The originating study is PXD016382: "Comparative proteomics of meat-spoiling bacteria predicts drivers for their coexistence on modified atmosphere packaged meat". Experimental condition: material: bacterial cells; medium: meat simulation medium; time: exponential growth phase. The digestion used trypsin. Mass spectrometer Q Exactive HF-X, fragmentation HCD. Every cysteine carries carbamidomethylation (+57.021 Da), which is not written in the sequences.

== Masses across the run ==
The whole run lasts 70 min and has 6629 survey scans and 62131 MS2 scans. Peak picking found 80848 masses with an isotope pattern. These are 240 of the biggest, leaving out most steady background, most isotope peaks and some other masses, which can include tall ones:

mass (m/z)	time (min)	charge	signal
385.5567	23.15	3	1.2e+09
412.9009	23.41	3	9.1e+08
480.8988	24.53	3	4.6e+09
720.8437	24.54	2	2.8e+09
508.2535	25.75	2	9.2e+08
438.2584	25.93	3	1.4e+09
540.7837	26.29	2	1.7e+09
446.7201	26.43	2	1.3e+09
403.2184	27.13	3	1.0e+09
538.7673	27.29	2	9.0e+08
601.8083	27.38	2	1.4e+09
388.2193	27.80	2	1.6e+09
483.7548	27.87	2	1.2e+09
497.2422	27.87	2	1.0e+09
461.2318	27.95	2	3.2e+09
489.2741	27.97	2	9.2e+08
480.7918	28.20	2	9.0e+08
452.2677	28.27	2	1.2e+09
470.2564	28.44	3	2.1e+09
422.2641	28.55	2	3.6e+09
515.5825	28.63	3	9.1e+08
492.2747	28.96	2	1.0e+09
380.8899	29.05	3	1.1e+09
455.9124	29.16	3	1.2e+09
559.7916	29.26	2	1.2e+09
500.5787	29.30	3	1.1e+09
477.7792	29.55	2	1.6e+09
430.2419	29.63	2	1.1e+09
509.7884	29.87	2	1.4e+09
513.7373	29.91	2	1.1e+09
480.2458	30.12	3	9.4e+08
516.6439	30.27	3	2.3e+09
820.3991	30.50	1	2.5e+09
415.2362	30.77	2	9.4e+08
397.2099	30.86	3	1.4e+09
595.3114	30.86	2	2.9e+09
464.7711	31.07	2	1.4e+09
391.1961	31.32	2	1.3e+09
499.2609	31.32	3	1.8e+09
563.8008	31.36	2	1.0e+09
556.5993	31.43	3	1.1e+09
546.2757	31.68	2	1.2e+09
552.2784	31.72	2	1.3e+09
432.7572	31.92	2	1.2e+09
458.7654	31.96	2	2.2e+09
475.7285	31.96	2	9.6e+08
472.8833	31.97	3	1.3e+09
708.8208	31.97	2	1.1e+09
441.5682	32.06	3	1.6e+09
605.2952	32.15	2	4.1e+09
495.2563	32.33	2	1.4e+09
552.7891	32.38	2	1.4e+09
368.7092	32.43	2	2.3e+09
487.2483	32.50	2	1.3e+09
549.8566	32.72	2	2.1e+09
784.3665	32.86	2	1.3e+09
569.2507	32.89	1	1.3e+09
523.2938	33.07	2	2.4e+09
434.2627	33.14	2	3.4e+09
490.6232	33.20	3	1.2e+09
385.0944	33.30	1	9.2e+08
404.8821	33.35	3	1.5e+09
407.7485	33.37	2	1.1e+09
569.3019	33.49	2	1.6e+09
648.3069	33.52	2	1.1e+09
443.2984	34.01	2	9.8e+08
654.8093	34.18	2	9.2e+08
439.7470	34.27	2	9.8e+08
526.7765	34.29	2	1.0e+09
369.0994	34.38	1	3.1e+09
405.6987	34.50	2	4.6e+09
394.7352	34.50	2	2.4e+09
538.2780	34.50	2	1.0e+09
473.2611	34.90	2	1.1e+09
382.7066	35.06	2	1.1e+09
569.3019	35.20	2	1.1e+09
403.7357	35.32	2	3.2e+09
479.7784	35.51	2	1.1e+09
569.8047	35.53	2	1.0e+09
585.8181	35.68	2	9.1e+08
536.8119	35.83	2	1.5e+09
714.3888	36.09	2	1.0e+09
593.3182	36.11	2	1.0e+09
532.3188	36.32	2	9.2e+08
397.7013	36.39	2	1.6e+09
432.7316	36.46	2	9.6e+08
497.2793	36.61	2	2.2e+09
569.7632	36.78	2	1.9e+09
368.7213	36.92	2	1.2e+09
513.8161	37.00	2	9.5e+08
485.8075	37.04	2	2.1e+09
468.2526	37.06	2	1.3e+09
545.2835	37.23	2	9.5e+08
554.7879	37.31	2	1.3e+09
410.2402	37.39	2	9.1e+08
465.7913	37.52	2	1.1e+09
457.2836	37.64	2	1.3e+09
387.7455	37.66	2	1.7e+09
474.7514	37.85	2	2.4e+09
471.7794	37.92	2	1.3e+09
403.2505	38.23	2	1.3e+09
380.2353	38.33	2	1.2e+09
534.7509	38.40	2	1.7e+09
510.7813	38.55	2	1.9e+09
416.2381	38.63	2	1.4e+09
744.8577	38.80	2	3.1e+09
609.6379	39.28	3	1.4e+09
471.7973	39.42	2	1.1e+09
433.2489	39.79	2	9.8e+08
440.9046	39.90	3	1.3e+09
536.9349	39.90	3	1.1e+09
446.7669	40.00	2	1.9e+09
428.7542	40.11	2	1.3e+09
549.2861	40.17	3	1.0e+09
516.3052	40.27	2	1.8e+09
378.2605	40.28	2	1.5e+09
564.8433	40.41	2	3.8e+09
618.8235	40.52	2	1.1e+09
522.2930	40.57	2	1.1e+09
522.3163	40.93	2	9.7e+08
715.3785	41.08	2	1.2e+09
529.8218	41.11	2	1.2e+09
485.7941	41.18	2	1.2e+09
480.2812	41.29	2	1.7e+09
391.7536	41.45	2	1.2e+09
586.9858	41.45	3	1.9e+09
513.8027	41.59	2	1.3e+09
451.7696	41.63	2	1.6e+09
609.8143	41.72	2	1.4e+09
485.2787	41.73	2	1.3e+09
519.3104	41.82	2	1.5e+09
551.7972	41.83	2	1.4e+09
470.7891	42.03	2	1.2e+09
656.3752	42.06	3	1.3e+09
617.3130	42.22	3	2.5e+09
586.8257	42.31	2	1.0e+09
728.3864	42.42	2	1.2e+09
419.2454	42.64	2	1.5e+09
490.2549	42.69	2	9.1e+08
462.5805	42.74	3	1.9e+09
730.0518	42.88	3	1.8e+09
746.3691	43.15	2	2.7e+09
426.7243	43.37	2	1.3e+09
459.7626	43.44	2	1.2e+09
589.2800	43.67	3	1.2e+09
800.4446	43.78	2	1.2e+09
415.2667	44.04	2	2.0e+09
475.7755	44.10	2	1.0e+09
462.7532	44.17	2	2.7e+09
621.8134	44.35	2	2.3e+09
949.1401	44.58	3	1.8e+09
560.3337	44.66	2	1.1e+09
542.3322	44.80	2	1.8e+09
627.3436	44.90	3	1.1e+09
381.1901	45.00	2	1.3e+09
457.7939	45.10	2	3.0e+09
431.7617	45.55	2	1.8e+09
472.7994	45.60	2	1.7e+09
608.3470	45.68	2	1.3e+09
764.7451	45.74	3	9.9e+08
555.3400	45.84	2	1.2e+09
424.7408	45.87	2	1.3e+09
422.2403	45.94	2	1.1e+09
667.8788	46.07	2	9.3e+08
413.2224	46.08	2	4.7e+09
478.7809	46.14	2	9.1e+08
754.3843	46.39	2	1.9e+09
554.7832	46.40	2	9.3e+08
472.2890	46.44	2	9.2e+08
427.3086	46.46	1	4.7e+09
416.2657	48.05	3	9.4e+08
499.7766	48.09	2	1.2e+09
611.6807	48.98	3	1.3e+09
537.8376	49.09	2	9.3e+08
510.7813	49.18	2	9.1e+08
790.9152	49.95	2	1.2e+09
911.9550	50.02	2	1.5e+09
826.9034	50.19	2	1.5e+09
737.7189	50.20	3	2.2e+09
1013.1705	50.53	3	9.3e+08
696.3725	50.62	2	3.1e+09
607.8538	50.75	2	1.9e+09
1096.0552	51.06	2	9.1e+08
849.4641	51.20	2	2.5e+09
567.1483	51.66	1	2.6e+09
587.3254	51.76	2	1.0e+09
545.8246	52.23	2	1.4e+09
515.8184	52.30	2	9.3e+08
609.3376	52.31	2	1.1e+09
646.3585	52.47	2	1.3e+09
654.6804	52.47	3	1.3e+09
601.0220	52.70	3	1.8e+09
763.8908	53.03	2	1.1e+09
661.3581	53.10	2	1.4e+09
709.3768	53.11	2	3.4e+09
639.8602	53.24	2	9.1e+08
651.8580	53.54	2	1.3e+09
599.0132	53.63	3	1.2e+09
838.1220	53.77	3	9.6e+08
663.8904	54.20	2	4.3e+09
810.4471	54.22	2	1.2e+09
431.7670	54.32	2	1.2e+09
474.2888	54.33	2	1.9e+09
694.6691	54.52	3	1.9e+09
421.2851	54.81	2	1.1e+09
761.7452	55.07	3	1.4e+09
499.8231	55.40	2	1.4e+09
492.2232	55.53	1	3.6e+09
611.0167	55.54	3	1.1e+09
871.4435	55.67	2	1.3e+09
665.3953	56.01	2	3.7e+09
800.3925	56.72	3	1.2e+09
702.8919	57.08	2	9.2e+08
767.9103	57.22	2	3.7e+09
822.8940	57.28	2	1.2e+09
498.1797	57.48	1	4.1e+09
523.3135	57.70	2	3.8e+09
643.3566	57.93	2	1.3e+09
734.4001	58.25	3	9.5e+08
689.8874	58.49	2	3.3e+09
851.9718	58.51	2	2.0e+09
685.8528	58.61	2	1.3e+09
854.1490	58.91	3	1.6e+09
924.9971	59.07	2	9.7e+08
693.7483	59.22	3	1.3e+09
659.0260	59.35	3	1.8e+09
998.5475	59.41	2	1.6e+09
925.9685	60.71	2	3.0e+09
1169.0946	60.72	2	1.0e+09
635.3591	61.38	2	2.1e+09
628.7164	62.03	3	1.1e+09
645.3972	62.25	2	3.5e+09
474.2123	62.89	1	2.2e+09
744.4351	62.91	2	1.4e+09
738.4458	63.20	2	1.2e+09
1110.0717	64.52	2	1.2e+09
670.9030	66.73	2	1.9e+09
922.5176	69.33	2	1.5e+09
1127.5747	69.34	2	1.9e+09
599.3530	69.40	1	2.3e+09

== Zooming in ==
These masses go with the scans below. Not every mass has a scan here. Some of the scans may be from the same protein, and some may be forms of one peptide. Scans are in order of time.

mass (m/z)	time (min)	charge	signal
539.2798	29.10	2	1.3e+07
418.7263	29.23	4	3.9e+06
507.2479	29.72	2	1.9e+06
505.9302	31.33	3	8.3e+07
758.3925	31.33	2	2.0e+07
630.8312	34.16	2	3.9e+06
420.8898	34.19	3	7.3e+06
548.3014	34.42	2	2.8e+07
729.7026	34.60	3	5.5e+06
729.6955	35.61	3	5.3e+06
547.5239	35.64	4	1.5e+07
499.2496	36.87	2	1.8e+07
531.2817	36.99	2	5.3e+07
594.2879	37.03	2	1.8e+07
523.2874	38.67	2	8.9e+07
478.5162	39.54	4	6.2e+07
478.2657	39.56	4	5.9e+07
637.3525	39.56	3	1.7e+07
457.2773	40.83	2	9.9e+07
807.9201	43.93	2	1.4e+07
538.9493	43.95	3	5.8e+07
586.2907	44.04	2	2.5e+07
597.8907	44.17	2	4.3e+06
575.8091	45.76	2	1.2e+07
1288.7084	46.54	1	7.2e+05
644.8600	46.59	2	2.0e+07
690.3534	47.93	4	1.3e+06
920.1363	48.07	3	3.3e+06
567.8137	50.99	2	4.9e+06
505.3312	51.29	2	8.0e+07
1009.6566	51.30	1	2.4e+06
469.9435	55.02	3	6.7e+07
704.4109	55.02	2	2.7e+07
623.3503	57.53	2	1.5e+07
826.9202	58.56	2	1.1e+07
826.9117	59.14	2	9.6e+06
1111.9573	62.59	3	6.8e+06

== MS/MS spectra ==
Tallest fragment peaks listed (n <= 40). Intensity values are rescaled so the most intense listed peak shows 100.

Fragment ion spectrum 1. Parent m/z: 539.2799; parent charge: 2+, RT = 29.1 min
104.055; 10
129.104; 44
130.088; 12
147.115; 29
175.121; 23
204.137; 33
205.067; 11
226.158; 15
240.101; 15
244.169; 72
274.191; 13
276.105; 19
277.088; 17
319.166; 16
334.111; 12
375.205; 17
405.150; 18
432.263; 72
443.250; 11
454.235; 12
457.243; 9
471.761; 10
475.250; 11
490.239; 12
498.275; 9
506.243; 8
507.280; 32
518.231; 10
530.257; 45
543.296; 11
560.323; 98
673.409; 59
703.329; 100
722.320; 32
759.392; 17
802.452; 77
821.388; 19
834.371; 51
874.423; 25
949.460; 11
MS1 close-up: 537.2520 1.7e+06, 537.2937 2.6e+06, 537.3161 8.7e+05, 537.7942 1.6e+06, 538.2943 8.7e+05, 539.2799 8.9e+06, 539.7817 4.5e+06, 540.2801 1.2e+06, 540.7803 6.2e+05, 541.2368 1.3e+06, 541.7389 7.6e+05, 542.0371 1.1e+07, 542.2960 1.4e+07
Likeliest peptide: AGM[+15.9949]ELQGTVR - high
From: Tex family protein (RAK27_02240, A0AAW9K2F2)
Marked peaks:
560.323	y(5)
802.452	y(7)
432.263	y(4)
673.409	y(6)
507.280	p-CH4SO++
175.121	y(1)
276.105	b(3)
405.150	b(4)
277.088	internal M[+15.9949]E
274.191	y(2)
454.235	b(5)-CH4SO
334.111	internal GM[+15.9949]E
490.239	a(5)
205.067	internal GM[+15.9949]
543.296	y(5)-NH3
475.250	y(8)++
443.250	y(8)-CH4SO++
104.055	Imm-M
518.231	b(5)

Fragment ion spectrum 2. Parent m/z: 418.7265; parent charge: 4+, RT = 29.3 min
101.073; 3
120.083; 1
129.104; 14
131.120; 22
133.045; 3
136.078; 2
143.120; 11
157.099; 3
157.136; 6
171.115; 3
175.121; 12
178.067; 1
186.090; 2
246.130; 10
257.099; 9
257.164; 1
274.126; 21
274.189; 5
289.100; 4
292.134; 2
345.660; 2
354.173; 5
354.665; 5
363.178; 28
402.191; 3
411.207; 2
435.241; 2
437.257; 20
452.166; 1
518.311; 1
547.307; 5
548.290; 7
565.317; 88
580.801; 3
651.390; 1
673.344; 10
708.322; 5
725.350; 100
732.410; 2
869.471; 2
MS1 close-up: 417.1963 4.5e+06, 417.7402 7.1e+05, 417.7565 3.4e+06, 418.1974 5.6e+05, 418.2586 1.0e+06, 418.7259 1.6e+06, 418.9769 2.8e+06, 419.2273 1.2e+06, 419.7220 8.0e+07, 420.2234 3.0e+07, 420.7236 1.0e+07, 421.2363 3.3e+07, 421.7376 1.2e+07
Likeliest peptide: AVGVGQYQHDVSQKR - fairly high
From: Tex family protein (RAK27_02240, A0AAW9K2F2)
Marked peaks:
175.121	y(1)
143.120	a(2)
673.344	y(11)++
101.073	Imm-Q
171.115	b(2)
580.801	y(9)++
435.241	y(7)++
136.078	Imm-Y
869.471	y(7)
732.410	y(6)
518.311	y(4)

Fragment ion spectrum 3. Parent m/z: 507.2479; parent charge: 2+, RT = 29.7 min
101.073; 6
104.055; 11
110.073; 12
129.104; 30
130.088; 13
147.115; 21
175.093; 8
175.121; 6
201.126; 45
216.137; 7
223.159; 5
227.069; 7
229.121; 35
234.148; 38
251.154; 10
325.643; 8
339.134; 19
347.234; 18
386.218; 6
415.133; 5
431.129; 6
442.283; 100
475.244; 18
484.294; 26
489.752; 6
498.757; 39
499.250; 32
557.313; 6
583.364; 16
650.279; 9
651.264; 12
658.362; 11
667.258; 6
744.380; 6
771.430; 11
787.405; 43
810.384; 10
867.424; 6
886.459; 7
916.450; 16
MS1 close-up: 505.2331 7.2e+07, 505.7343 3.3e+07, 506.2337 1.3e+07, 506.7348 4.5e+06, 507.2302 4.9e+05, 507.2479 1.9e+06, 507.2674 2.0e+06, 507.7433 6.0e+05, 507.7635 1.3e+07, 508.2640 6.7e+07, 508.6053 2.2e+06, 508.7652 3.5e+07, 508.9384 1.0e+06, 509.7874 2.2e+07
Likeliest peptide: [-17.0265]-QDGM[+15.9949]VHISK - high
From: Tex family protein (RAK27_02240, A0AAW9K2F2)
Marked peaks:
234.148	y(2)
129.104	y(1)-H2O
484.294	y(4)
147.115	y(1)
347.234	y(3)
475.244	p-CH4SO++
583.364	y(5)
130.088	y(1)-NH3
110.073	Imm-H
104.055	Imm-M
227.069	b(2)
216.137	y(2)-H2O
101.073	Imm-Q
667.258	b(6)
431.129	b(4)

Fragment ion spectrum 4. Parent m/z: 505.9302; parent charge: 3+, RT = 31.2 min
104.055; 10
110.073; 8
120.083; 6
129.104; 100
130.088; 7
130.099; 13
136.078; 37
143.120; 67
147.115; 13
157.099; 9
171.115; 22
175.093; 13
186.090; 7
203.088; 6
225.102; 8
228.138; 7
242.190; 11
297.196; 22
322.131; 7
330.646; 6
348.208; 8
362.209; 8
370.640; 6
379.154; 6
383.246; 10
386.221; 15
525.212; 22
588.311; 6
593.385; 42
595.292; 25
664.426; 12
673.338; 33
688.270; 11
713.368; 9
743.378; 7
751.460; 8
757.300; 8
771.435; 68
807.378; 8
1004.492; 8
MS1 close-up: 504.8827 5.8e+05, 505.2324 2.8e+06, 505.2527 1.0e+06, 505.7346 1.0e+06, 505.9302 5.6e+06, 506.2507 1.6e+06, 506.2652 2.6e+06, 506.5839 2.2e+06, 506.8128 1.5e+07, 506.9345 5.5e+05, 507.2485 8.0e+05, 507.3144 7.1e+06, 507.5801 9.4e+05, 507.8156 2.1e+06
Against scan 2, the neutral mass is about 156.11 Da lighter. Recurring here: that scan's b(2). Moved by the same mass, divided by the ion's charge: scan 2's y(4) to 362.209 (y(3) here), y(7) to 713.368 (y(6) here), y(11)++ to 595.292 (y(10)++ here).
Likeliest peptide: AVGVGQYQHDVSQK - high
From: Tex family protein (RAK27_02240, A0AAW9K2F2)
Marked peaks:
129.104	y(1)-H2O
143.120	a(2)
136.078	Imm-Y
673.338	y(12)++
595.292	y(10)++
171.115	b(2)
147.115	y(1)
713.368	y(6)
110.073	Imm-H
1004.492	y(8)
362.209	y(3)
228.138	b(3)
130.088	y(1)-NH3

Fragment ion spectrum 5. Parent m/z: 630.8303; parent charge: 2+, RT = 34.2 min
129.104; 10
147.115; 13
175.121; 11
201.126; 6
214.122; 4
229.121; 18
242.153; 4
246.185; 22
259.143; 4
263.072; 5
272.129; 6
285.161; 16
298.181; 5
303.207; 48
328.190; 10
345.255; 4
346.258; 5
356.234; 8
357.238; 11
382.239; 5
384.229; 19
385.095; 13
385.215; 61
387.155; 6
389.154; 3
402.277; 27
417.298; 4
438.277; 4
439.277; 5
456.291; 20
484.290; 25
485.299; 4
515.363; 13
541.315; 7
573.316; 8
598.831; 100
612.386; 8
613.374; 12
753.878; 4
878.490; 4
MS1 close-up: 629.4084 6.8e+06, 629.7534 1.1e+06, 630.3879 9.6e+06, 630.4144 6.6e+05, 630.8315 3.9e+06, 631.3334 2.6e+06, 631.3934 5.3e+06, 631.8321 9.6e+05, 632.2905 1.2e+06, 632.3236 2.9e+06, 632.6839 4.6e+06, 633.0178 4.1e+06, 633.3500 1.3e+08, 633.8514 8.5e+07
Likeliest peptide: DM[+15.9949]IEALSRPGR - fairly high
From: Tex family protein (RAK27_02240, A0AAW9K2F2)
Marked peaks:
175.121	y(1)
573.316	y(10)++
263.072	b(2)
485.299	y(4)

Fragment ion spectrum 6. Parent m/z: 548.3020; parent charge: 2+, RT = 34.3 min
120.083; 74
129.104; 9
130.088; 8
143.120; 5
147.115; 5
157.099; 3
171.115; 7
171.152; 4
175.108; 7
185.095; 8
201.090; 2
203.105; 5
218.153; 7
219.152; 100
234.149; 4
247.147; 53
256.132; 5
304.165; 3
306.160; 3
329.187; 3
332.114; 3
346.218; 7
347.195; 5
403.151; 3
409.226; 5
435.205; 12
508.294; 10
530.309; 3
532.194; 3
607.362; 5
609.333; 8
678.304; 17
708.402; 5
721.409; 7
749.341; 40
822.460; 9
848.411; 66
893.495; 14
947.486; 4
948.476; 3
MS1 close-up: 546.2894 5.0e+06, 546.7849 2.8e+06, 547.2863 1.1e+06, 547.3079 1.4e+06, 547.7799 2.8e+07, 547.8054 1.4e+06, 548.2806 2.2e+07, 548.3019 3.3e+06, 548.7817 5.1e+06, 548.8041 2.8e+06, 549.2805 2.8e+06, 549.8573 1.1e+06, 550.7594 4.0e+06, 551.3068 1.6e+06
Likeliest peptide: TTATNVVAYR - fairly high
From: Tex family protein (RAK27_02240, A0AAW9K2F2)
Marked peaks:
893.495	y(8)
508.294	y(4)
822.460	y(7)
185.095	b(2)-H2O
175.108	a(2)
721.409	y(6)
409.226	y(3)
607.362	y(5)
256.132	b(3)-H2O
203.105	b(2)
Probably mixed in: FVVAESDEAK, 2+, precursor 547.78. Ions: y(1) 147.115, y(2) 218.153, b(2) 247.147, b(3) 346.218, y(3) 347.195, y(6) 678.304, y(7) 749.341, y(8) 848.411, y(9) 947.486

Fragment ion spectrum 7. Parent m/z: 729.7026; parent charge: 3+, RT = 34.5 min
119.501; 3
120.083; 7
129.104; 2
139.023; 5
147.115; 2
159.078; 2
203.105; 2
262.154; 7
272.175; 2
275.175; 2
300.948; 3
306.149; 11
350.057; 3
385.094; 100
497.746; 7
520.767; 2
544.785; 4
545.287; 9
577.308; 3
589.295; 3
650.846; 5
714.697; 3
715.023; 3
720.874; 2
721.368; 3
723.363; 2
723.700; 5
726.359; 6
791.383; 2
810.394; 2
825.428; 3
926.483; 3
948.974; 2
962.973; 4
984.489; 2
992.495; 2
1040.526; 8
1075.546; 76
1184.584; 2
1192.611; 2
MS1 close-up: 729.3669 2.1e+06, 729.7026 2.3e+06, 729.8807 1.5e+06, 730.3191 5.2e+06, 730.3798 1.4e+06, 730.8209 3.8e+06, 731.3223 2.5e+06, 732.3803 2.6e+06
Likeliest peptide: TTATNVVAYRDENGRFESR via the M+1 peak - low
From: Tex family protein (RAK27_02240, A0AAW9K2F2), if the peptide is right
Marked peaks:
262.154	y(2)
497.746	y(8)++
120.083	Imm-F
723.700	p-H2O+++ 13C
962.973	b(17)++
1192.611	b(11)
723.363	p-H2O+++
992.495	y(17)++
203.105	b(2)
791.383	y(13)-NH3++

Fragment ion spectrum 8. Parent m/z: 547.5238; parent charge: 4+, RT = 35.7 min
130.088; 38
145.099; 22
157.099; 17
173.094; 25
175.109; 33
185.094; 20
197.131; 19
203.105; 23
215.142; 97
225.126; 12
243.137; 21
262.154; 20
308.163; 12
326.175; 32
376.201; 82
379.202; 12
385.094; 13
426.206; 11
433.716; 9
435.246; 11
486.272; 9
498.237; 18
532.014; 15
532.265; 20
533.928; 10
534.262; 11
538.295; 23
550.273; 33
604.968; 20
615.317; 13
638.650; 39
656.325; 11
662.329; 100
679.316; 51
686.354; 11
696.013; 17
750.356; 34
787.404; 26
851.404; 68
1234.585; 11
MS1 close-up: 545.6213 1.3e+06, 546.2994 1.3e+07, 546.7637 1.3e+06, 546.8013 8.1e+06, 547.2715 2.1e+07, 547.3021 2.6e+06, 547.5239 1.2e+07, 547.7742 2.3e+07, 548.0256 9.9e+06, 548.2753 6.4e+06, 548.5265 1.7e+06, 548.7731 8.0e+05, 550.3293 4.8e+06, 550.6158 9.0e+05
Likeliest peptide: TTATNVVAYRDEN[+0.9840]GRFESR - high
From: Tex family protein (RAK27_02240, A0AAW9K2F2)
Marked peaks:
662.329	y(17)+++
376.201	y(6)++
638.650	y(16)+++
175.109	a(2)
203.105	b(2)
262.154	y(2)
604.968	y(15)+++
185.094	b(2)-H2O
498.237	y(8)++
696.013	y(18)+++
534.262	y(13)+++ 13C
533.928	y(13)+++
433.716	y(7)++

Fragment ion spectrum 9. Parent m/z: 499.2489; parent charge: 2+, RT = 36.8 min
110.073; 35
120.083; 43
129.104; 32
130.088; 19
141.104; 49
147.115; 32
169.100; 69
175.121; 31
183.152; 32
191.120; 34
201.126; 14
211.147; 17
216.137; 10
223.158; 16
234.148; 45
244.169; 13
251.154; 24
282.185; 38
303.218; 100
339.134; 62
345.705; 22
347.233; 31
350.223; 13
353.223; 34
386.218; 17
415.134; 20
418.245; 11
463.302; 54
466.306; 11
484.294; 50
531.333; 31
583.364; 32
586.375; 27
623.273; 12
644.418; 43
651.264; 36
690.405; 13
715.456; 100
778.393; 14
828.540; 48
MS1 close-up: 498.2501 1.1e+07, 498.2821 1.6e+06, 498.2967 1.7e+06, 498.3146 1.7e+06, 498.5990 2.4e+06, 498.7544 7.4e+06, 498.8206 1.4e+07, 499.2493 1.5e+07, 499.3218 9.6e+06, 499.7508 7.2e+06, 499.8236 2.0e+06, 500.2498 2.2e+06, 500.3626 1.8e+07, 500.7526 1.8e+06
Compared with scan 3, the neutral mass is about 16.00 Da lighter. Shared peaks include that scan's y(1), y(2), y(3), y(4) and y(5). Moved by the same mass: scan 3's b(4) to 415.134, b(6) to 651.264.
Likeliest peptide: [-17.0265]-QDGMVHISK - high
From: Tex family protein (RAK27_02240, A0AAW9K2F2)
Marked peaks:
484.294	y(4)
234.148	y(2)
651.264	b(6)
110.073	Imm-H
129.104	y(1)-H2O
583.364	y(5)
147.115	y(1)
347.233	y(3)
415.134	b(4)
130.088	y(1)-NH3
386.218	y(7)++
350.223	internal VHI
623.273	a(6)
216.137	y(2)-H2O

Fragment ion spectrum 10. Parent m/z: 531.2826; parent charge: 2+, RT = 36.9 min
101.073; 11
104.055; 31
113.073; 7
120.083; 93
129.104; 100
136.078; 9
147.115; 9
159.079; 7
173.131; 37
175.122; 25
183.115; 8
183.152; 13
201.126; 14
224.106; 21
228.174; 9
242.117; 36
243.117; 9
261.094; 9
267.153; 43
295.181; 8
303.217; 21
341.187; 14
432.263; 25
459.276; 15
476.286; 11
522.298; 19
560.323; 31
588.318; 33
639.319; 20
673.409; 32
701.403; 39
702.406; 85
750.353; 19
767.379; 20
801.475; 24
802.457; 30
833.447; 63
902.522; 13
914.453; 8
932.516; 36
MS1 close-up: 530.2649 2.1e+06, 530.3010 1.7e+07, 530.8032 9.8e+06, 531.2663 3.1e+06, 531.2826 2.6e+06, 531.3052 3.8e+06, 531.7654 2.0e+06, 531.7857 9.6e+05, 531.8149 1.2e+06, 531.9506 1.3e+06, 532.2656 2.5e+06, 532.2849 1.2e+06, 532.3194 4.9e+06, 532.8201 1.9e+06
Compared with scan 1, this peptide measures about 15.99 Da lighter. Shared peaks include scan 1's y(1), y(4), y(5), y(6) and y(7).
Likeliest peptide: AGMELQGTVR - high
From: Tex family protein (RAK27_02240, A0AAW9K2F2)
Marked peaks:
673.409	y(6)
104.055	Imm-M
560.323	y(5)
802.457	y(7)
175.122	y(1)
432.263	y(4)
101.073	a(2)

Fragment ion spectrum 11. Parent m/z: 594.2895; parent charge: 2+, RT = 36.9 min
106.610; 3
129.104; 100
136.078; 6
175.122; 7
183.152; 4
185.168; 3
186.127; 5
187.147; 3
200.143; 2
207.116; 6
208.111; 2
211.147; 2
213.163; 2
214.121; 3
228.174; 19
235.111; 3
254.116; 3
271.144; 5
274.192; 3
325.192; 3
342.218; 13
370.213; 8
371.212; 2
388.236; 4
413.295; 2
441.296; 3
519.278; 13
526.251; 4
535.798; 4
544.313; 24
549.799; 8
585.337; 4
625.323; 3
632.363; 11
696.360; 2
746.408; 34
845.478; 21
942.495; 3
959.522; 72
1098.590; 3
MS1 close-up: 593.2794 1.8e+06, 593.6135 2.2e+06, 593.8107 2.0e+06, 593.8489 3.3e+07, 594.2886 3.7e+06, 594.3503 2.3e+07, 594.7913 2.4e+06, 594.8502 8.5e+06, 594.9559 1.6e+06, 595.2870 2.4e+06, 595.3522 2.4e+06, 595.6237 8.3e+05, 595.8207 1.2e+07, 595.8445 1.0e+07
Likeliest peptide: AYEQAVGFM[+15.9949]R - fairly high
From: Tex family protein (RAK27_02240, A0AAW9K2F2)
Marked peaks:
632.363	y(6)-CH4SO
175.122	y(1)
207.116	a(2)
136.078	Imm-Y
526.251	y(4)
235.111	b(2)
625.323	y(5)
696.360	y(6)

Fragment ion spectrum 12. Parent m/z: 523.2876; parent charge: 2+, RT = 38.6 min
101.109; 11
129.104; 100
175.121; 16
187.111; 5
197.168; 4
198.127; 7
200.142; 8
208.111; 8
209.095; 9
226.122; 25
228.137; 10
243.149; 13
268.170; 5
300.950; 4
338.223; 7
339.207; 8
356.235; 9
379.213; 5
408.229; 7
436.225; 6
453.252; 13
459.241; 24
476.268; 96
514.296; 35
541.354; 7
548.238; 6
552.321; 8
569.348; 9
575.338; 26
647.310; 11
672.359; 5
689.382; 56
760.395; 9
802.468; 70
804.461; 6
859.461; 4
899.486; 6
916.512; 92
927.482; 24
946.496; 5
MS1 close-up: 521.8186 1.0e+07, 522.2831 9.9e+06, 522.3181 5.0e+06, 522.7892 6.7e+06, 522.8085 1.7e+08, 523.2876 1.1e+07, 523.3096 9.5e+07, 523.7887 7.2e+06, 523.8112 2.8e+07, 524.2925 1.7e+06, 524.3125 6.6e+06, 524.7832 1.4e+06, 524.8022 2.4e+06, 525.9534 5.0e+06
Likeliest peptide: VSVLVDEER - fairly high
From: Tex family protein (RAK27_02240, A0AAW9K2F2)
Marked peaks:
175.121	y(1)
647.310	y(5)
760.395	y(6)
548.238	y(4)
187.111	b(2)
268.170	b(3)-H2O
946.496	y(8)
859.461	y(7)

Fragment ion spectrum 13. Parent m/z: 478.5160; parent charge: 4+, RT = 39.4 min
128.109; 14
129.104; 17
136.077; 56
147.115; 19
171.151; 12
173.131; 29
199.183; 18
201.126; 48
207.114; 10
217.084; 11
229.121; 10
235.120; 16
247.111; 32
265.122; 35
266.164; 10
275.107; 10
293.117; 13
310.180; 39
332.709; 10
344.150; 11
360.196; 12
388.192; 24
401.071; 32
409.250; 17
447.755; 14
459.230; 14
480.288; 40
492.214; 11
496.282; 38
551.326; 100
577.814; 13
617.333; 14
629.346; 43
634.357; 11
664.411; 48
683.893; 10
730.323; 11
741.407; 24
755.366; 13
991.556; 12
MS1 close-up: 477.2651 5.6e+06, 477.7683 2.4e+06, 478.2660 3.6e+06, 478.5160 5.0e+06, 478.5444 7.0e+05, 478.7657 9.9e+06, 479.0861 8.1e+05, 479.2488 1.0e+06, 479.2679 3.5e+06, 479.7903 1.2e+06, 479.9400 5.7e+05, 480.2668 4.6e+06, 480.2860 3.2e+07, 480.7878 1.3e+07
Likeliest peptide: VTDIDVIYPHKPAGASAR via the M+1 peak - fairly high
From: Tex family protein (RAK27_02240, A0AAW9K2F2)
Marked peaks:
136.077	Imm-Y
201.126	b(2)
629.346	y(7)
496.282	y(10)++
173.131	a(2)
741.407	y(14)++
447.755	y(9)++
577.814	y(11)++
991.556	y(10)
634.357	y(12)++
344.150	internal DID
683.893	y(13)++

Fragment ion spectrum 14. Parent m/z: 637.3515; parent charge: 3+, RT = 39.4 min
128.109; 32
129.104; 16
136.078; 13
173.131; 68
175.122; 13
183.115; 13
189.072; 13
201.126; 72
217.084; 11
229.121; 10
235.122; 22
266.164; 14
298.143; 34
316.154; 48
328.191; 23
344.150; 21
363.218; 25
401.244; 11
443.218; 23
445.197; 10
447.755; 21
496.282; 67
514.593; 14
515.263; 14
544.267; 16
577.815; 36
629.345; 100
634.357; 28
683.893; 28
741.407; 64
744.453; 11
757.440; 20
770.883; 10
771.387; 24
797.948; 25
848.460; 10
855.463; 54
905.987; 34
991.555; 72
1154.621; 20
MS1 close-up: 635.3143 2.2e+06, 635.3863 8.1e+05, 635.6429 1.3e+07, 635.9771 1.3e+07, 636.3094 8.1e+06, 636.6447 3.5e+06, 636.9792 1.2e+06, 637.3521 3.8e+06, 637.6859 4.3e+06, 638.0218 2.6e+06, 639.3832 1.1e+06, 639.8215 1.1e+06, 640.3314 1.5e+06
Likeliest peptide: VTDIDVIYPHKPAGASAR - high
From: Tex family protein (RAK27_02240, A0AAW9K2F2)
Marked peaks:
629.345	y(7)
201.126	b(2)
991.555	y(10)
173.131	a(2)
496.282	y(10)++
741.407	y(14)++
855.463	y(16)++
316.154	b(3)
577.815	y(11)++
905.987	y(17)++
298.143	b(3)-H2O
683.893	y(13)++
634.357	y(12)++
797.948	y(15)++
363.218	internal PHK
443.218	internal DIDV
328.191	internal IDV
235.122	internal PH
344.150	internal DID
447.755	y(9)++
1154.621	y(11)
757.440	y(8)
544.267	b(5)
515.263	y(6)-NH3
266.164	internal HK
136.078	Imm-Y
183.115	b(2)-H2O
175.122	y(1)
217.084	internal TD
229.121	internal DI
445.197	internal TDID

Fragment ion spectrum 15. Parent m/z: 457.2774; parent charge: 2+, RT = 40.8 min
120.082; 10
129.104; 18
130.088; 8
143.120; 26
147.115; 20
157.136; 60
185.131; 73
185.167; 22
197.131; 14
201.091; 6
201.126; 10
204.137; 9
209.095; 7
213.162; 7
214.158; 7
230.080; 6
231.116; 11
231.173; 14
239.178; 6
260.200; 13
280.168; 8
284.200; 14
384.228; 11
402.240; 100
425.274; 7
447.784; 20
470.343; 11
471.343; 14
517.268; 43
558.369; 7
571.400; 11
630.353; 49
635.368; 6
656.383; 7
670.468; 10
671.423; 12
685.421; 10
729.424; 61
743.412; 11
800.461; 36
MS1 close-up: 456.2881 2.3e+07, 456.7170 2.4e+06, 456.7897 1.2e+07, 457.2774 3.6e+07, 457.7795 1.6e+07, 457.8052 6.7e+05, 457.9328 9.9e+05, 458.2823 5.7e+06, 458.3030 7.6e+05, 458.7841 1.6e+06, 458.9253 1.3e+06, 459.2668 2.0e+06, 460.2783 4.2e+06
Likeliest peptide: LAVIDPTGK - high
From: Tex family protein (RAK27_02240, A0AAW9K2F2)
Marked peaks:
402.240	y(4)
185.131	b(2)
729.424	y(7)
157.136	a(2)
630.353	y(6)
517.268	y(5)
800.461	y(8)
185.167	internal VI-CO
147.115	y(1)
129.104	y(1)-H2O
284.200	b(3)
384.228	y(4)-H2O
204.137	y(2)
130.088	y(1)-NH3
213.162	internal VI

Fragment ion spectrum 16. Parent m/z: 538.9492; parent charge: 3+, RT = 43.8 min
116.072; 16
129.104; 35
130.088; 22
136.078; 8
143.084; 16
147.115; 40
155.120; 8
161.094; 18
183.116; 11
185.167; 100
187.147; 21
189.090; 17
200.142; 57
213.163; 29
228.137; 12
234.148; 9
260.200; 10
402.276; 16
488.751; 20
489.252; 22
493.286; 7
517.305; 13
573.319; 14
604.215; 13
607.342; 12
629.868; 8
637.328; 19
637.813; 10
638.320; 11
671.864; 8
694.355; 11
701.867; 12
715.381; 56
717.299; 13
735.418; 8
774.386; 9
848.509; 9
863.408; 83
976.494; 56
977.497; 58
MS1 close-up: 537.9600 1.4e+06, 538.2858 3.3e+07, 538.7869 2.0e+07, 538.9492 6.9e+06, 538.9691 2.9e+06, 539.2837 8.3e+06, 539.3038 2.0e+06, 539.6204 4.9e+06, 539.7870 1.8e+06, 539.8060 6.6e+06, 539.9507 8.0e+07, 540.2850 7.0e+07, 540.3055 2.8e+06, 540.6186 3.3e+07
Likeliest peptide: NILDNTGIHPETYK - fairly high
From: Tex family protein (RAK27_02240, A0AAW9K2F2)
Marked peaks:
200.142	a(2)
147.115	y(1)
129.104	y(1)-H2O
130.088	y(1)-NH3
637.328	y(5)
228.137	b(2)
694.355	y(12)++
638.320	y(11)++ 13C
637.813	y(11)++
774.386	y(6)
136.078	Imm-Y

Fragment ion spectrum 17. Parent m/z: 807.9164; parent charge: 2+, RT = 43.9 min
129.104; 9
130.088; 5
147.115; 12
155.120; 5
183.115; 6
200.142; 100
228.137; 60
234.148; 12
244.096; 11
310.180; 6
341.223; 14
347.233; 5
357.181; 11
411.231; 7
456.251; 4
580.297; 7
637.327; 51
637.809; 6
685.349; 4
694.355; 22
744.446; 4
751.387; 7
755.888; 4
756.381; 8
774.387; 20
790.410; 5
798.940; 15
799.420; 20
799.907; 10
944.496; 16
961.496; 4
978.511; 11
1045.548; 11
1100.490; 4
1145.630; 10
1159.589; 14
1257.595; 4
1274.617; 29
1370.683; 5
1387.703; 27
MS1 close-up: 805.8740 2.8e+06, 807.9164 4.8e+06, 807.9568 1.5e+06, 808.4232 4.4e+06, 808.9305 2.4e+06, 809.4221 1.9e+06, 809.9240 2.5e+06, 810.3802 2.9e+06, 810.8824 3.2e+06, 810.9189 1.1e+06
Same neutral mass as scan 16, in a different charge state and at about the same time. Recurring here: scan 16's b(2), y(1), y(5), y(6), y(11)++ and y(12)++.
Likeliest peptide: NILDNTGIHPETYK - fairly high
From: Tex family protein (RAK27_02240, A0AAW9K2F2)
Marked peaks:
200.142	a(2)
228.137	b(2)
637.327	y(5)
1274.617	y(11)
1387.703	y(12)
694.355	y(12)++
774.387	y(6)
944.496	y(8)
341.223	b(3)
1159.589	y(10)
147.115	y(1)
978.511	b(9)
1045.548	y(9)
129.104	y(1)-H2O
756.381	y(6)-H2O
411.231	y(3)
580.297	y(10)++
310.180	y(2)
637.809	y(11)++
130.088	y(1)-NH3
1370.683	y(12)-NH3
685.349	y(12)-H2O++
456.251	b(4)
1257.595	y(11)-NH3

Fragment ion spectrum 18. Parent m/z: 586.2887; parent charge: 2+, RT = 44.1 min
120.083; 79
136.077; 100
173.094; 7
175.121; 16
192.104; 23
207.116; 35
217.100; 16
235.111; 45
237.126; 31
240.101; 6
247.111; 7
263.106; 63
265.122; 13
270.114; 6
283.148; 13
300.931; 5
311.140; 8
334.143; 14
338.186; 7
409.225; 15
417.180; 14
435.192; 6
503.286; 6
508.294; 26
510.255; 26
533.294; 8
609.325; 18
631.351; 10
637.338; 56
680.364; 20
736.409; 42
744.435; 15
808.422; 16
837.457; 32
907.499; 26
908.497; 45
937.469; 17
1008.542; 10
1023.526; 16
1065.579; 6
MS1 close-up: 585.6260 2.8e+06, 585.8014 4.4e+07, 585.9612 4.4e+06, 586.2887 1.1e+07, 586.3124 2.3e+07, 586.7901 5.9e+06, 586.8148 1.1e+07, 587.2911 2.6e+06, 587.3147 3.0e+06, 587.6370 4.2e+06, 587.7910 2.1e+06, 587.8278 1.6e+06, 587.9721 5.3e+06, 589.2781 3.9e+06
Compared with scan 11, this peptide measures about 16.00 Da lighter. Recurring here: that scan's b(2) and y(1). Moved by the same mass: scan 11's y(4) to 510.255, y(5) to 609.325, y(6) to 680.364.
Likeliest peptide: AYEQAVGFMR - high
From: Tex family protein (RAK27_02240, A0AAW9K2F2)
Marked peaks:
136.077	Imm-Y
120.083	Imm-F
235.111	b(2)
207.116	a(2)
510.255	y(4)
680.364	y(6)
609.325	y(5)
937.469	y(8)
808.422	y(7)
217.100	b(2)-H2O
175.121	y(1)
Probably mixed in: FDATVEVAYR, 2+, precursor 585.80. Ions: b(2) 263.106, b(3) 334.143, y(2) 338.186, y(3) 409.225, b(4) 435.192, y(4) 508.294, y(5) 637.338, y(6) 736.409, y(7) 837.457, y(8) 908.497, y(9) 1023.526

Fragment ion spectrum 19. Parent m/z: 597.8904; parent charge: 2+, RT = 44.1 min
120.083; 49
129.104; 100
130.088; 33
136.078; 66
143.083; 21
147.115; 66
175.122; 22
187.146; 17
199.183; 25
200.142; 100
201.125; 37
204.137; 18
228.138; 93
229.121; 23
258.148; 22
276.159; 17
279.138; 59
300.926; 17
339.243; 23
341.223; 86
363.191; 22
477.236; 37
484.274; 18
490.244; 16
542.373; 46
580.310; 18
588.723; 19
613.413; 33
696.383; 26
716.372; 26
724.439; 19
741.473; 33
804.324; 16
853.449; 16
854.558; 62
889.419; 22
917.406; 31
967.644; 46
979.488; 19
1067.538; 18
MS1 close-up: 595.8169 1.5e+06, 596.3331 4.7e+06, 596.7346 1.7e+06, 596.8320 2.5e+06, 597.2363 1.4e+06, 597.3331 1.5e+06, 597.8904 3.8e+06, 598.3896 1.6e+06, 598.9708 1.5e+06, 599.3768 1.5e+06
Likeliest peptide: NLLLQAPLKGK - high
From: Tex family protein (RAK27_02240, A0AAW9K2F2)
Marked peaks:
200.142	a(2)
129.104	y(1)-H2O
228.138	b(2)
341.223	b(3)
147.115	y(1)
854.558	y(8)
542.373	y(5)
967.644	y(9)
130.088	y(1)-NH3
613.413	y(6)
741.473	y(7)
339.243	internal PLK
724.439	y(7)-NH3
204.137	y(2)

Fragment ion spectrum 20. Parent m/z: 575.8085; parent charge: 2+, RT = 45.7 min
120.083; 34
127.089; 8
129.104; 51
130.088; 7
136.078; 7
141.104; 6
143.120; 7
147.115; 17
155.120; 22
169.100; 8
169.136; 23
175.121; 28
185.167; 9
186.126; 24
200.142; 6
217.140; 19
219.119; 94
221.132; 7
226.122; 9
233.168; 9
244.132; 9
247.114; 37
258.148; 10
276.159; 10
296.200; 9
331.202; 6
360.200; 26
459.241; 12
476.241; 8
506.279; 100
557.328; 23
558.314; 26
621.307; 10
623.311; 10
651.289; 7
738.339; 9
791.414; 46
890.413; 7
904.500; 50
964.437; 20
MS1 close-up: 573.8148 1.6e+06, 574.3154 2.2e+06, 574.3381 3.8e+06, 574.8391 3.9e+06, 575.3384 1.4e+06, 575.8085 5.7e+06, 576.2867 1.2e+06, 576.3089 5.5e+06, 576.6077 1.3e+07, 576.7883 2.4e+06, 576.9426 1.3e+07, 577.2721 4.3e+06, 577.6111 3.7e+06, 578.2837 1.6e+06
Likeliest peptide: M[+15.9949]VLGLDPAYR - high
From: Tex family protein (RAK27_02240, A0AAW9K2F2)
Marked peaks:
506.279	y(4)
219.119	a(2)
904.500	y(8)
791.414	y(7)
247.114	b(2)
175.121	y(1)
360.200	b(3)
621.307	y(5)
296.200	b(3)-CH4SO
169.100	internal PA
136.078	Imm-Y
141.104	internal PA-CO
Probably mixed in: IMDKFEPEDFAEEK, 3+, precursor 576.61. Ions: y(1) 147.115, y(2) 276.159, y(4) 476.241, y(5) 623.311, y(6) 738.339, y(8) 964.437

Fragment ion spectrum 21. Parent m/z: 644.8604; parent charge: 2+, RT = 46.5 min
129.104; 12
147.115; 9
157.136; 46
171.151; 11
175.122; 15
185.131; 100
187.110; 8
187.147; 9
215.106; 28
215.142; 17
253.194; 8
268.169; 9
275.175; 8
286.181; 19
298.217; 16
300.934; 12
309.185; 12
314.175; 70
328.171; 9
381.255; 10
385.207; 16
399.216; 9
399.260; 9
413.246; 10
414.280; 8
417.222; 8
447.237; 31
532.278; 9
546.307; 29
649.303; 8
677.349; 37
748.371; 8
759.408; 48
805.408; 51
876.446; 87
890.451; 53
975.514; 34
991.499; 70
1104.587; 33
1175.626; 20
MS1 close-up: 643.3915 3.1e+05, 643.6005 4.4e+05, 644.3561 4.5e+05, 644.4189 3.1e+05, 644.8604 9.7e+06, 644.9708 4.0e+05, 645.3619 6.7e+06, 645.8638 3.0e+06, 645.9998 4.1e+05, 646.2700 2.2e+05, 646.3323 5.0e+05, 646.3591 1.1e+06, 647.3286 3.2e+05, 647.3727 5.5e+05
Likeliest peptide: IALTMLNQEQK - high
From: Tex family protein (RAK27_02240, A0AAW9K2F2)
Marked peaks:
185.131	b(2)
991.499	y(8)
890.451	y(7)
759.408	y(6)
157.136	a(2)
1104.587	y(9)
1175.626	y(10)
286.181	internal ALT
215.142	internal LT
298.217	b(3)
129.104	y(1)-H2O
381.255	b(4)-H2O
187.147	internal LT-CO
147.115	y(1)
268.169	internal ALT-H2O
532.278	y(4)
275.175	y(2)
417.222	internal ALTM
Probably mixed in: VDVVAQMVSANR, 2+, precursor 644.85. Ions: y(1) 175.122, b(2) 215.106, b(3) 314.175, b(4) 413.246, y(4) 447.237, y(5) 546.307, y(6) 677.349, y(7) 805.408, y(8) 876.446, y(9) 975.514

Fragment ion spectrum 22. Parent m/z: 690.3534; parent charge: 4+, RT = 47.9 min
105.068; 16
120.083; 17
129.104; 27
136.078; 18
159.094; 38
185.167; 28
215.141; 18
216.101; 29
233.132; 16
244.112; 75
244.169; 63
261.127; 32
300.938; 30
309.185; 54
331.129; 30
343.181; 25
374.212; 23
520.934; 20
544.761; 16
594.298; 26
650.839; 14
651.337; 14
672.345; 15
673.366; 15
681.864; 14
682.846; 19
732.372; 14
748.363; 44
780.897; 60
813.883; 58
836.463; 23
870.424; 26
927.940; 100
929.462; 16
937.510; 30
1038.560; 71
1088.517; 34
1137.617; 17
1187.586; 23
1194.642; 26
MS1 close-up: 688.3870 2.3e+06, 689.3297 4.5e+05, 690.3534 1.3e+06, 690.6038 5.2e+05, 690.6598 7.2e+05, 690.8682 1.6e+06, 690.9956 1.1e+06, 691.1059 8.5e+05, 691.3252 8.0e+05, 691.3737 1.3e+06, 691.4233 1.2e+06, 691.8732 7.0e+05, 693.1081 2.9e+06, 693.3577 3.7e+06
Likeliest peptide: ELIKNEDSPATPYIVGAYEDSYKR - fairly high
From: Tex family protein (RAK27_02240, A0AAW9K2F2)
Marked peaks:
780.897	y(13)++
1088.517	y(9)
594.298	y(10)++
1187.586	y(10)
374.212	internal PYI
520.934	y(13)+++
136.078	Imm-Y
215.141	a(2)
929.462	b(8)
544.761	y(9)++
651.337	y(11)++ 13C
732.372	y(12)++
650.839	y(11)++
Probably mixed in: WGVTTTQSYLPK, 2+, precursor 690.87. Ions: b(2) 244.112, y(2) 244.169, b(3) 343.181, y(7) 836.463, y(8) 937.510, y(9) 1038.560

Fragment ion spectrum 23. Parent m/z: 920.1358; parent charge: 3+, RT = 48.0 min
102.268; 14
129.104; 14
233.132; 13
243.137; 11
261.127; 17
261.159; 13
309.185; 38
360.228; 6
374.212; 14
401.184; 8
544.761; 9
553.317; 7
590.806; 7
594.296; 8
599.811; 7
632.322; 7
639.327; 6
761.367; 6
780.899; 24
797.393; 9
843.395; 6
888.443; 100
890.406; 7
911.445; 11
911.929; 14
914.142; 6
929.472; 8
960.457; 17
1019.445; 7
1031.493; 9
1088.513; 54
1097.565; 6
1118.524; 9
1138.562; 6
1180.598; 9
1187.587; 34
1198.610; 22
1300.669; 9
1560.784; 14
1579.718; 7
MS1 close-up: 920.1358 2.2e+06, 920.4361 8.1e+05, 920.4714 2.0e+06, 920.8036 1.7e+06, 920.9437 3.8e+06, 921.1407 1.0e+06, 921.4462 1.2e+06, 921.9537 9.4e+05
Same neutral mass as scan 22, in a different charge state and at about the same time. Recurring here: that scan's b(8), y(9), y(9)++, y(10), y(10)++ and y(13)++.
Likeliest peptide: ELIKNEDSPATPYIVGAYEDSYKR - fairly high
From: Tex family protein (RAK27_02240, A0AAW9K2F2)
Marked peaks:
1088.513	y(9)
1187.587	y(10)
780.899	y(13)++
1198.610	b(11)
261.127	internal PY
960.457	y(7)
374.212	internal PYI
1560.784	y(13)
233.132	internal PY-CO
243.137	b(2)
544.761	y(9)++
797.393	y(6)
1180.598	b(11)-H2O
1031.493	y(8)
1300.669	y(11)
929.472	b(8)
594.296	y(10)++
590.806	b(11)-H2O++
553.317	y(4)
599.811	b(11)++
1097.565	b(10)
639.327	b(12)-H2O++
914.142	p-H2O+++
1138.562	b(21)-NH3++

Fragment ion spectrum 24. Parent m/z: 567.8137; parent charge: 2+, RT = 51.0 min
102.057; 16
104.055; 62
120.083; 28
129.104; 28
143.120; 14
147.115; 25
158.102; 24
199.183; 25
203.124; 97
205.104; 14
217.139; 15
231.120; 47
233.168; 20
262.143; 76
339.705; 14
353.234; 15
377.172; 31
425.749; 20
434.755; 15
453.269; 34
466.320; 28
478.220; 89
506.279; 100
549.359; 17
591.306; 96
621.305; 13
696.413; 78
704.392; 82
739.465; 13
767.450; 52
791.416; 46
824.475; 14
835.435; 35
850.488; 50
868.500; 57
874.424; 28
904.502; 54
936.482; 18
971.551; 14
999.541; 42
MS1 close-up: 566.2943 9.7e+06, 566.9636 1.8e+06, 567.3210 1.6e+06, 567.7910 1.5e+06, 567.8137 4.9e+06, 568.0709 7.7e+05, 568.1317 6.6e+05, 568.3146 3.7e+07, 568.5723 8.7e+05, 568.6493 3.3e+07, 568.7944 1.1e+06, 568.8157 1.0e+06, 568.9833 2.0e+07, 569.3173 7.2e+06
Relative to scan 20, the neutral mass is about 15.99 Da lighter. Shared peaks include that scan's y(4), y(5), y(7) and y(8). Shifted by that mass: scan 20's b(2) to 231.120.
Likeliest peptide: MVLGLDPAYR - fairly high
From: Tex family protein (RAK27_02240, A0AAW9K2F2)
Marked peaks:
506.279	y(4)
203.124	a(2)
104.055	Imm-M
904.502	y(8)
231.120	b(2)
791.416	y(7)
621.305	y(5)

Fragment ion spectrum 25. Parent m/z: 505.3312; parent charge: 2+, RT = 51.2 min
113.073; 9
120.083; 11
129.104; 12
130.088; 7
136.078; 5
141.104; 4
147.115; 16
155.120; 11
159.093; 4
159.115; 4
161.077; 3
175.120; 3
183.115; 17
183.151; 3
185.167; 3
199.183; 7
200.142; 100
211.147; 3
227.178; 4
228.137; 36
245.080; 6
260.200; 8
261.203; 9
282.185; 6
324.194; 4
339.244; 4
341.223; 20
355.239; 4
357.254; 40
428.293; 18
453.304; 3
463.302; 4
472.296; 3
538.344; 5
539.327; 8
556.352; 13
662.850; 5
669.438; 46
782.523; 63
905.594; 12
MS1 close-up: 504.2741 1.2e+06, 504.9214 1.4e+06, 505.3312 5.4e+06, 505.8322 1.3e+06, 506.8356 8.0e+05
Compared with scan 19, the neutral mass is about 185.12 Da lighter. The peaks in common include that scan's b(2), b(3) and y(1). Moved by the same mass: that scan's y(5) to 357.254 (y(3) here), y(6) to 428.293 (y(4) here), y(7) to 556.352 (y(5) here), y(8) to 669.438 (y(6) here), y(9) to 782.523 (y(7) here).
Likeliest peptide: NLLLQAPLK - high
From: Tex family protein (RAK27_02240, A0AAW9K2F2)
Marked peaks:
200.142	a(2)
782.523	y(7)
669.438	y(6)
357.254	y(3)
228.137	b(2)
341.223	b(3)
428.293	y(4)
147.115	y(1)
556.352	y(5)
129.104	y(1)-H2O
539.327	y(5)-NH3
260.200	y(2)
130.088	y(1)-NH3
199.183	internal LL-CO
282.185	internal APL
355.239	internal LLQ
227.178	internal LL
339.244	y(3)-H2O
324.194	b(3)-NH3
183.151	internal PL-CO
211.147	internal PL

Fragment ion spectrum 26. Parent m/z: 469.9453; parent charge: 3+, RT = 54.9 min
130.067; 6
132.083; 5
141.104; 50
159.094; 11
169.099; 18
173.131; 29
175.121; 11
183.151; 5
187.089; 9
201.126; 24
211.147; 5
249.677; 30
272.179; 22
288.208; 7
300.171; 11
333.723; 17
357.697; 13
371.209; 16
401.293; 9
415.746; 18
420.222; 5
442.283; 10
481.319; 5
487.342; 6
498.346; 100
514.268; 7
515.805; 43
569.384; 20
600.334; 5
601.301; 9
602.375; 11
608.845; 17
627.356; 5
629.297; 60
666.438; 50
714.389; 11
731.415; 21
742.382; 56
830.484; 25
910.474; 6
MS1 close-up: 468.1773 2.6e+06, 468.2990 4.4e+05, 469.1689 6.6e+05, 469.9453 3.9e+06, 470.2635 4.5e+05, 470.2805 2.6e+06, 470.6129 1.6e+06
Likeliest peptide: DLRDELPAPLLR - high
From: Tex family protein (RAK27_02240, A0AAW9K2F2)
Marked peaks:
498.346	y(4)
629.297	b(5)
742.382	b(6)
666.438	y(6)
141.104	internal PA-CO
249.677	y(4)++
201.126	a(2)
569.384	y(5)
169.099	internal PA
333.723	y(6)++
608.845	b(11)-NH3++
175.121	y(1)
714.389	a(6)
601.301	a(5)
401.293	y(3)
514.268	internal LRDE
288.208	y(2)
910.474	b(8)
481.319	y(4)-NH3
420.222	b(7)++
183.151	internal LP-CO
211.147	internal LP

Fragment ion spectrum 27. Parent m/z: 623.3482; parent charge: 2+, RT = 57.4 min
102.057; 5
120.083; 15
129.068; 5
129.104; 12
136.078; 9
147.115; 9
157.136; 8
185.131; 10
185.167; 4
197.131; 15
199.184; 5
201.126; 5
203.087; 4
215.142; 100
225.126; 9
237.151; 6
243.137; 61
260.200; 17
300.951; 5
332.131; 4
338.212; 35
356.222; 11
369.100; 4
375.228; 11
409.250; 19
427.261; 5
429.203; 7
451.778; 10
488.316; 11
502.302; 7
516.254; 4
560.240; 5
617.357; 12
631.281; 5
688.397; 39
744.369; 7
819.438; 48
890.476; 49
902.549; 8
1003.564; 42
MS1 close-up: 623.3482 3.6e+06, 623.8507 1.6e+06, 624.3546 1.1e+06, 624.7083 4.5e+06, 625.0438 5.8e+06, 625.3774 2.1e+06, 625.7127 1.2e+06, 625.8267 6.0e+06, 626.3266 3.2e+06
Likeliest peptide: EILAMAELDLK - high
From: Tex family protein (RAK27_02240, A0AAW9K2F2)
Marked peaks:
215.142	a(2)
243.137	b(2)
890.476	y(8)
819.438	y(7)
1003.564	y(9)
688.397	y(6)
338.212	b(3)-H2O
409.250	b(4)-H2O
260.200	y(2)
617.357	y(5)
129.104	y(1)-H2O
375.228	y(3)
356.222	b(3)
488.316	y(4)
185.131	internal LA
225.126	b(2)-H2O
147.115	y(1)
157.136	internal LA-CO
429.203	internal AELD
102.057	a(1)
427.261	b(4)
332.131	internal MAE
203.087	internal AM

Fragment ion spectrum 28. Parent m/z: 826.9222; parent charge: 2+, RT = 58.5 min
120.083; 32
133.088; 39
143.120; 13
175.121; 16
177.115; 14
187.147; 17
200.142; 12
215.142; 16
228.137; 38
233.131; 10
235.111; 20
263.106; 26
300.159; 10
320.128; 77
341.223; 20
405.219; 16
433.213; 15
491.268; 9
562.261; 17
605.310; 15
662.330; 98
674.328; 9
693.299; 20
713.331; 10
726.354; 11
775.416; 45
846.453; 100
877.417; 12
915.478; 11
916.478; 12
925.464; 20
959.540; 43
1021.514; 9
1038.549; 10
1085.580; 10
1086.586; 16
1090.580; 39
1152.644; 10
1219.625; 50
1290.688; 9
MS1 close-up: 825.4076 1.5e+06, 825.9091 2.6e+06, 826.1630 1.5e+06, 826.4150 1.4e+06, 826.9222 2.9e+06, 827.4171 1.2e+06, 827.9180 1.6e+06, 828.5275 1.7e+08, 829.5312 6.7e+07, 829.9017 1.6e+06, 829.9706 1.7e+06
Likeliest peptide: DFGIEMIAIGNGTASR via the M+1 peak - high
From: Tex family protein (RAK27_02240, A0AAW9K2F2)
Marked peaks:
846.453	y(9)
662.330	y(7)
320.128	b(3)
1219.625	y(12)
775.416	y(8)
959.540	y(10)
1090.580	y(11)
120.083	Imm-F
263.106	b(2)
693.299	b(6)
235.111	a(2)
562.261	b(5)
175.121	y(1)
405.219	a(4)
433.213	b(4)
605.310	y(6)
877.417	b(8)
300.159	internal GIE
491.268	y(5)

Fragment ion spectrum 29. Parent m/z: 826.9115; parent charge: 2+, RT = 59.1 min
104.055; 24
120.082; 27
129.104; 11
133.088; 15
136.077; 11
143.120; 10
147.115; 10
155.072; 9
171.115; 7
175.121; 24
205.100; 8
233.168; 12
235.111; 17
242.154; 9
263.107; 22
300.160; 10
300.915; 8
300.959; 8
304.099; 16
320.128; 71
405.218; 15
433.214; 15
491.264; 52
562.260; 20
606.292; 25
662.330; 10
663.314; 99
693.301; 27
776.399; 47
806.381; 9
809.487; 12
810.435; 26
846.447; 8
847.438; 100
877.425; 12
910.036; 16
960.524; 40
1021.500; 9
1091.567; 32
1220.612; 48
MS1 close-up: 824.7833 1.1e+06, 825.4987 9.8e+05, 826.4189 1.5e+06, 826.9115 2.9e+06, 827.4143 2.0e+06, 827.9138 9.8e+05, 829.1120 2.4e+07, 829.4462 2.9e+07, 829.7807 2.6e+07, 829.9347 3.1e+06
Likeliest peptide: DFGIEMIAIGN[+0.9840]GTASR - high
From: Tex family protein (RAK27_02240, A0AAW9K2F2)
Marked peaks:
847.438	y(9)
663.314	y(7)
320.128	b(3)
491.264	y(5)
1220.612	y(12)
776.399	y(8)
960.524	y(10)
1091.567	y(11)
120.082	Imm-F
693.301	b(6)
606.292	y(6)
175.121	y(1)
104.055	Imm-M
263.107	b(2)
562.260	b(5)
235.111	a(2)
405.218	a(4)
433.214	b(4)
877.425	b(8)
143.120	internal GI-CO
300.160	internal GIE
806.381	b(7)
242.154	internal AIG
205.100	internal FG
171.115	internal GI

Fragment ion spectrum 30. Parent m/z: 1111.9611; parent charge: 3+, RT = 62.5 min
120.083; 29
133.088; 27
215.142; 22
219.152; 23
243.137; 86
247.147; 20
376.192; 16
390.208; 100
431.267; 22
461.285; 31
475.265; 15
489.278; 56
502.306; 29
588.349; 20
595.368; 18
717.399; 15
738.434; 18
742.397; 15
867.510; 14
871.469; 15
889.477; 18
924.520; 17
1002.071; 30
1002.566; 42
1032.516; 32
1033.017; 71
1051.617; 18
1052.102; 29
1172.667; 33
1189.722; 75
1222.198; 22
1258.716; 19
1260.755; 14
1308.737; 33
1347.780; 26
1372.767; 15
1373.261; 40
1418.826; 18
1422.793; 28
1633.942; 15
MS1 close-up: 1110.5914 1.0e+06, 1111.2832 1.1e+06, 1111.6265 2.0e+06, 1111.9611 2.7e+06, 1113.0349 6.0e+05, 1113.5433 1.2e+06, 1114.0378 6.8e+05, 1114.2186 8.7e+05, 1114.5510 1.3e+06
Likeliest peptide: LEFVVETAVNQVGVNVNTASAPLLQHVAGLNK via the M+2 peak - medium or LEFVVETAVNQVGVN[+0.9840]VNTASAPLLQHVAGLNK via the M+1 peak - very low
The 1 Da shift has two readings: isotope or deamidation.
From: Tex family protein (RAK27_02240, A0AAW9K2F2)
Marked peaks (best match):
390.208	b(3)
243.137	b(2)
1189.722	y(11)
489.278	b(4)
1002.566	y(20)++ 13C
1373.261	y(27)++ 13C
1172.667	y(23)++
461.285	a(4)
1002.071	y(20)++
120.083	Imm-F
502.306	y(5)
1347.780	y(13)
219.152	internal FV-CO
215.142	a(2)
1222.198	y(24)++
431.267	y(4)
588.349	b(5)
247.147	internal FV
889.477	b(8)
1418.826	y(14)
738.434	y(7)
595.368	y(11)++
1051.617	y(21)++
376.192	internal EFV
871.469	b(8)-H2O
717.399	b(6)
1372.767	y(27)++
1633.942	y(16)
475.265	internal EFVV
1260.755	y(12)

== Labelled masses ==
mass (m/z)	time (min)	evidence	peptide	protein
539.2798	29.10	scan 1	AGM[+15.9949]ELQGTVR	Tex family protein (A0AAW9K2F2)
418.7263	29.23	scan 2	AVGVGQYQHDVSQKR	Tex family protein (A0AAW9K2F2)
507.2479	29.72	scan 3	[-17.0265]-QDGM[+15.9949]VHISK	Tex family protein (A0AAW9K2F2)
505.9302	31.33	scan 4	AVGVGQYQHDVSQK	Tex family protein (A0AAW9K2F2)
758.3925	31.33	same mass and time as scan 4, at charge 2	AVGVGQYQHDVSQK	Tex family protein (A0AAW9K2F2)
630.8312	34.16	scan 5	DM[+15.9949]IEALSRPGR	Tex family protein (A0AAW9K2F2)
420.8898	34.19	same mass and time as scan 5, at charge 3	DM[+15.9949]IEALSRPGR	Tex family protein (A0AAW9K2F2)
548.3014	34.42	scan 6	TTATNVVAYR	Tex family protein (A0AAW9K2F2)
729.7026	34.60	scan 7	TTATNVVAYRDENGRFESR via the M+1 peak (uncertain)	Tex family protein (A0AAW9K2F2), if the peptide is right
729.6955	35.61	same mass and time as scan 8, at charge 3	TTATNVVAYRDEN[+0.9840]GRFESR	Tex family protein (A0AAW9K2F2)
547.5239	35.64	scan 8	TTATNVVAYRDEN[+0.9840]GRFESR	Tex family protein (A0AAW9K2F2)
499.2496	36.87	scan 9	[-17.0265]-QDGMVHISK	Tex family protein (A0AAW9K2F2)
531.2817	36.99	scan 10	AGMELQGTVR	Tex family protein (A0AAW9K2F2)
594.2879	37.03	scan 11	AYEQAVGFM[+15.9949]R	Tex family protein (A0AAW9K2F2)
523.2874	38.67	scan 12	VSVLVDEER	Tex family protein (A0AAW9K2F2)
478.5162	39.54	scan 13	VTDIDVIYPHKPAGASAR via the M+1 peak	Tex family protein (A0AAW9K2F2)
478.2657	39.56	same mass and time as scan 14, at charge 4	VTDIDVIYPHKPAGASAR	Tex family protein (A0AAW9K2F2)
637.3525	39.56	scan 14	VTDIDVIYPHKPAGASAR	Tex family protein (A0AAW9K2F2)
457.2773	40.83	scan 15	LAVIDPTGK	Tex family protein (A0AAW9K2F2)
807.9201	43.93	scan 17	NILDNTGIHPETYK	Tex family protein (A0AAW9K2F2)
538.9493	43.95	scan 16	NILDNTGIHPETYK	Tex family protein (A0AAW9K2F2)
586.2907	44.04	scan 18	AYEQAVGFMR	Tex family protein (A0AAW9K2F2)
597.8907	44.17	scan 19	NLLLQAPLKGK	Tex family protein (A0AAW9K2F2)
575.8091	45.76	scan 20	M[+15.9949]VLGLDPAYR	Tex family protein (A0AAW9K2F2)
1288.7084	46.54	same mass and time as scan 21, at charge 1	IALTMLNQEQK	Tex family protein (A0AAW9K2F2)
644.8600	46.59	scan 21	IALTMLNQEQK	Tex family protein (A0AAW9K2F2)
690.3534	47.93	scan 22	ELIKNEDSPATPYIVGAYEDSYKR	Tex family protein (A0AAW9K2F2)
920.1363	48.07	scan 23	ELIKNEDSPATPYIVGAYEDSYKR	Tex family protein (A0AAW9K2F2)
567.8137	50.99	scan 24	MVLGLDPAYR	Tex family protein (A0AAW9K2F2)
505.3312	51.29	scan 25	NLLLQAPLK	Tex family protein (A0AAW9K2F2)
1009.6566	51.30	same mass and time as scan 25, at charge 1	NLLLQAPLK	Tex family protein (A0AAW9K2F2)
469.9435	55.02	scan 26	DLRDELPAPLLR	Tex family protein (A0AAW9K2F2)
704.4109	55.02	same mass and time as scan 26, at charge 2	DLRDELPAPLLR	Tex family protein (A0AAW9K2F2)
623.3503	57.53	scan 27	EILAMAELDLK	Tex family protein (A0AAW9K2F2)
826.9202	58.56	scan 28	DFGIEMIAIGNGTASR via the M+1 peak	Tex family protein (A0AAW9K2F2)
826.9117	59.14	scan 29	DFGIEMIAIGN[+0.9840]GTASR	Tex family protein (A0AAW9K2F2)
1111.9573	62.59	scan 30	LEFVVETAVNQVGVNVNTASAPLLQHVAGLNK via the M+2 peak (uncertain)	Tex family protein (A0AAW9K2F2)

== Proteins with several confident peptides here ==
- Scans 1, 2, 3, 4, 5, 6, 8, 9, 10, 11, 12, 13, 14, 15, 16, 17, 18, 19, 20, 21, 22, 23, 24, 25, 26, 27, 28, 29 and 30: 21 peptides of Tex family protein (RAK27_02240, A0AAW9K2F2). These scans cover residues 242-250, 258-281, 313-333, 338-364, 377-392, 463-477, 482-532, 545-554, 560-573, 577-587, 619-641, 652-661, 676-684 and 717-727 of its 727 residues. Scan 7 may belong here too.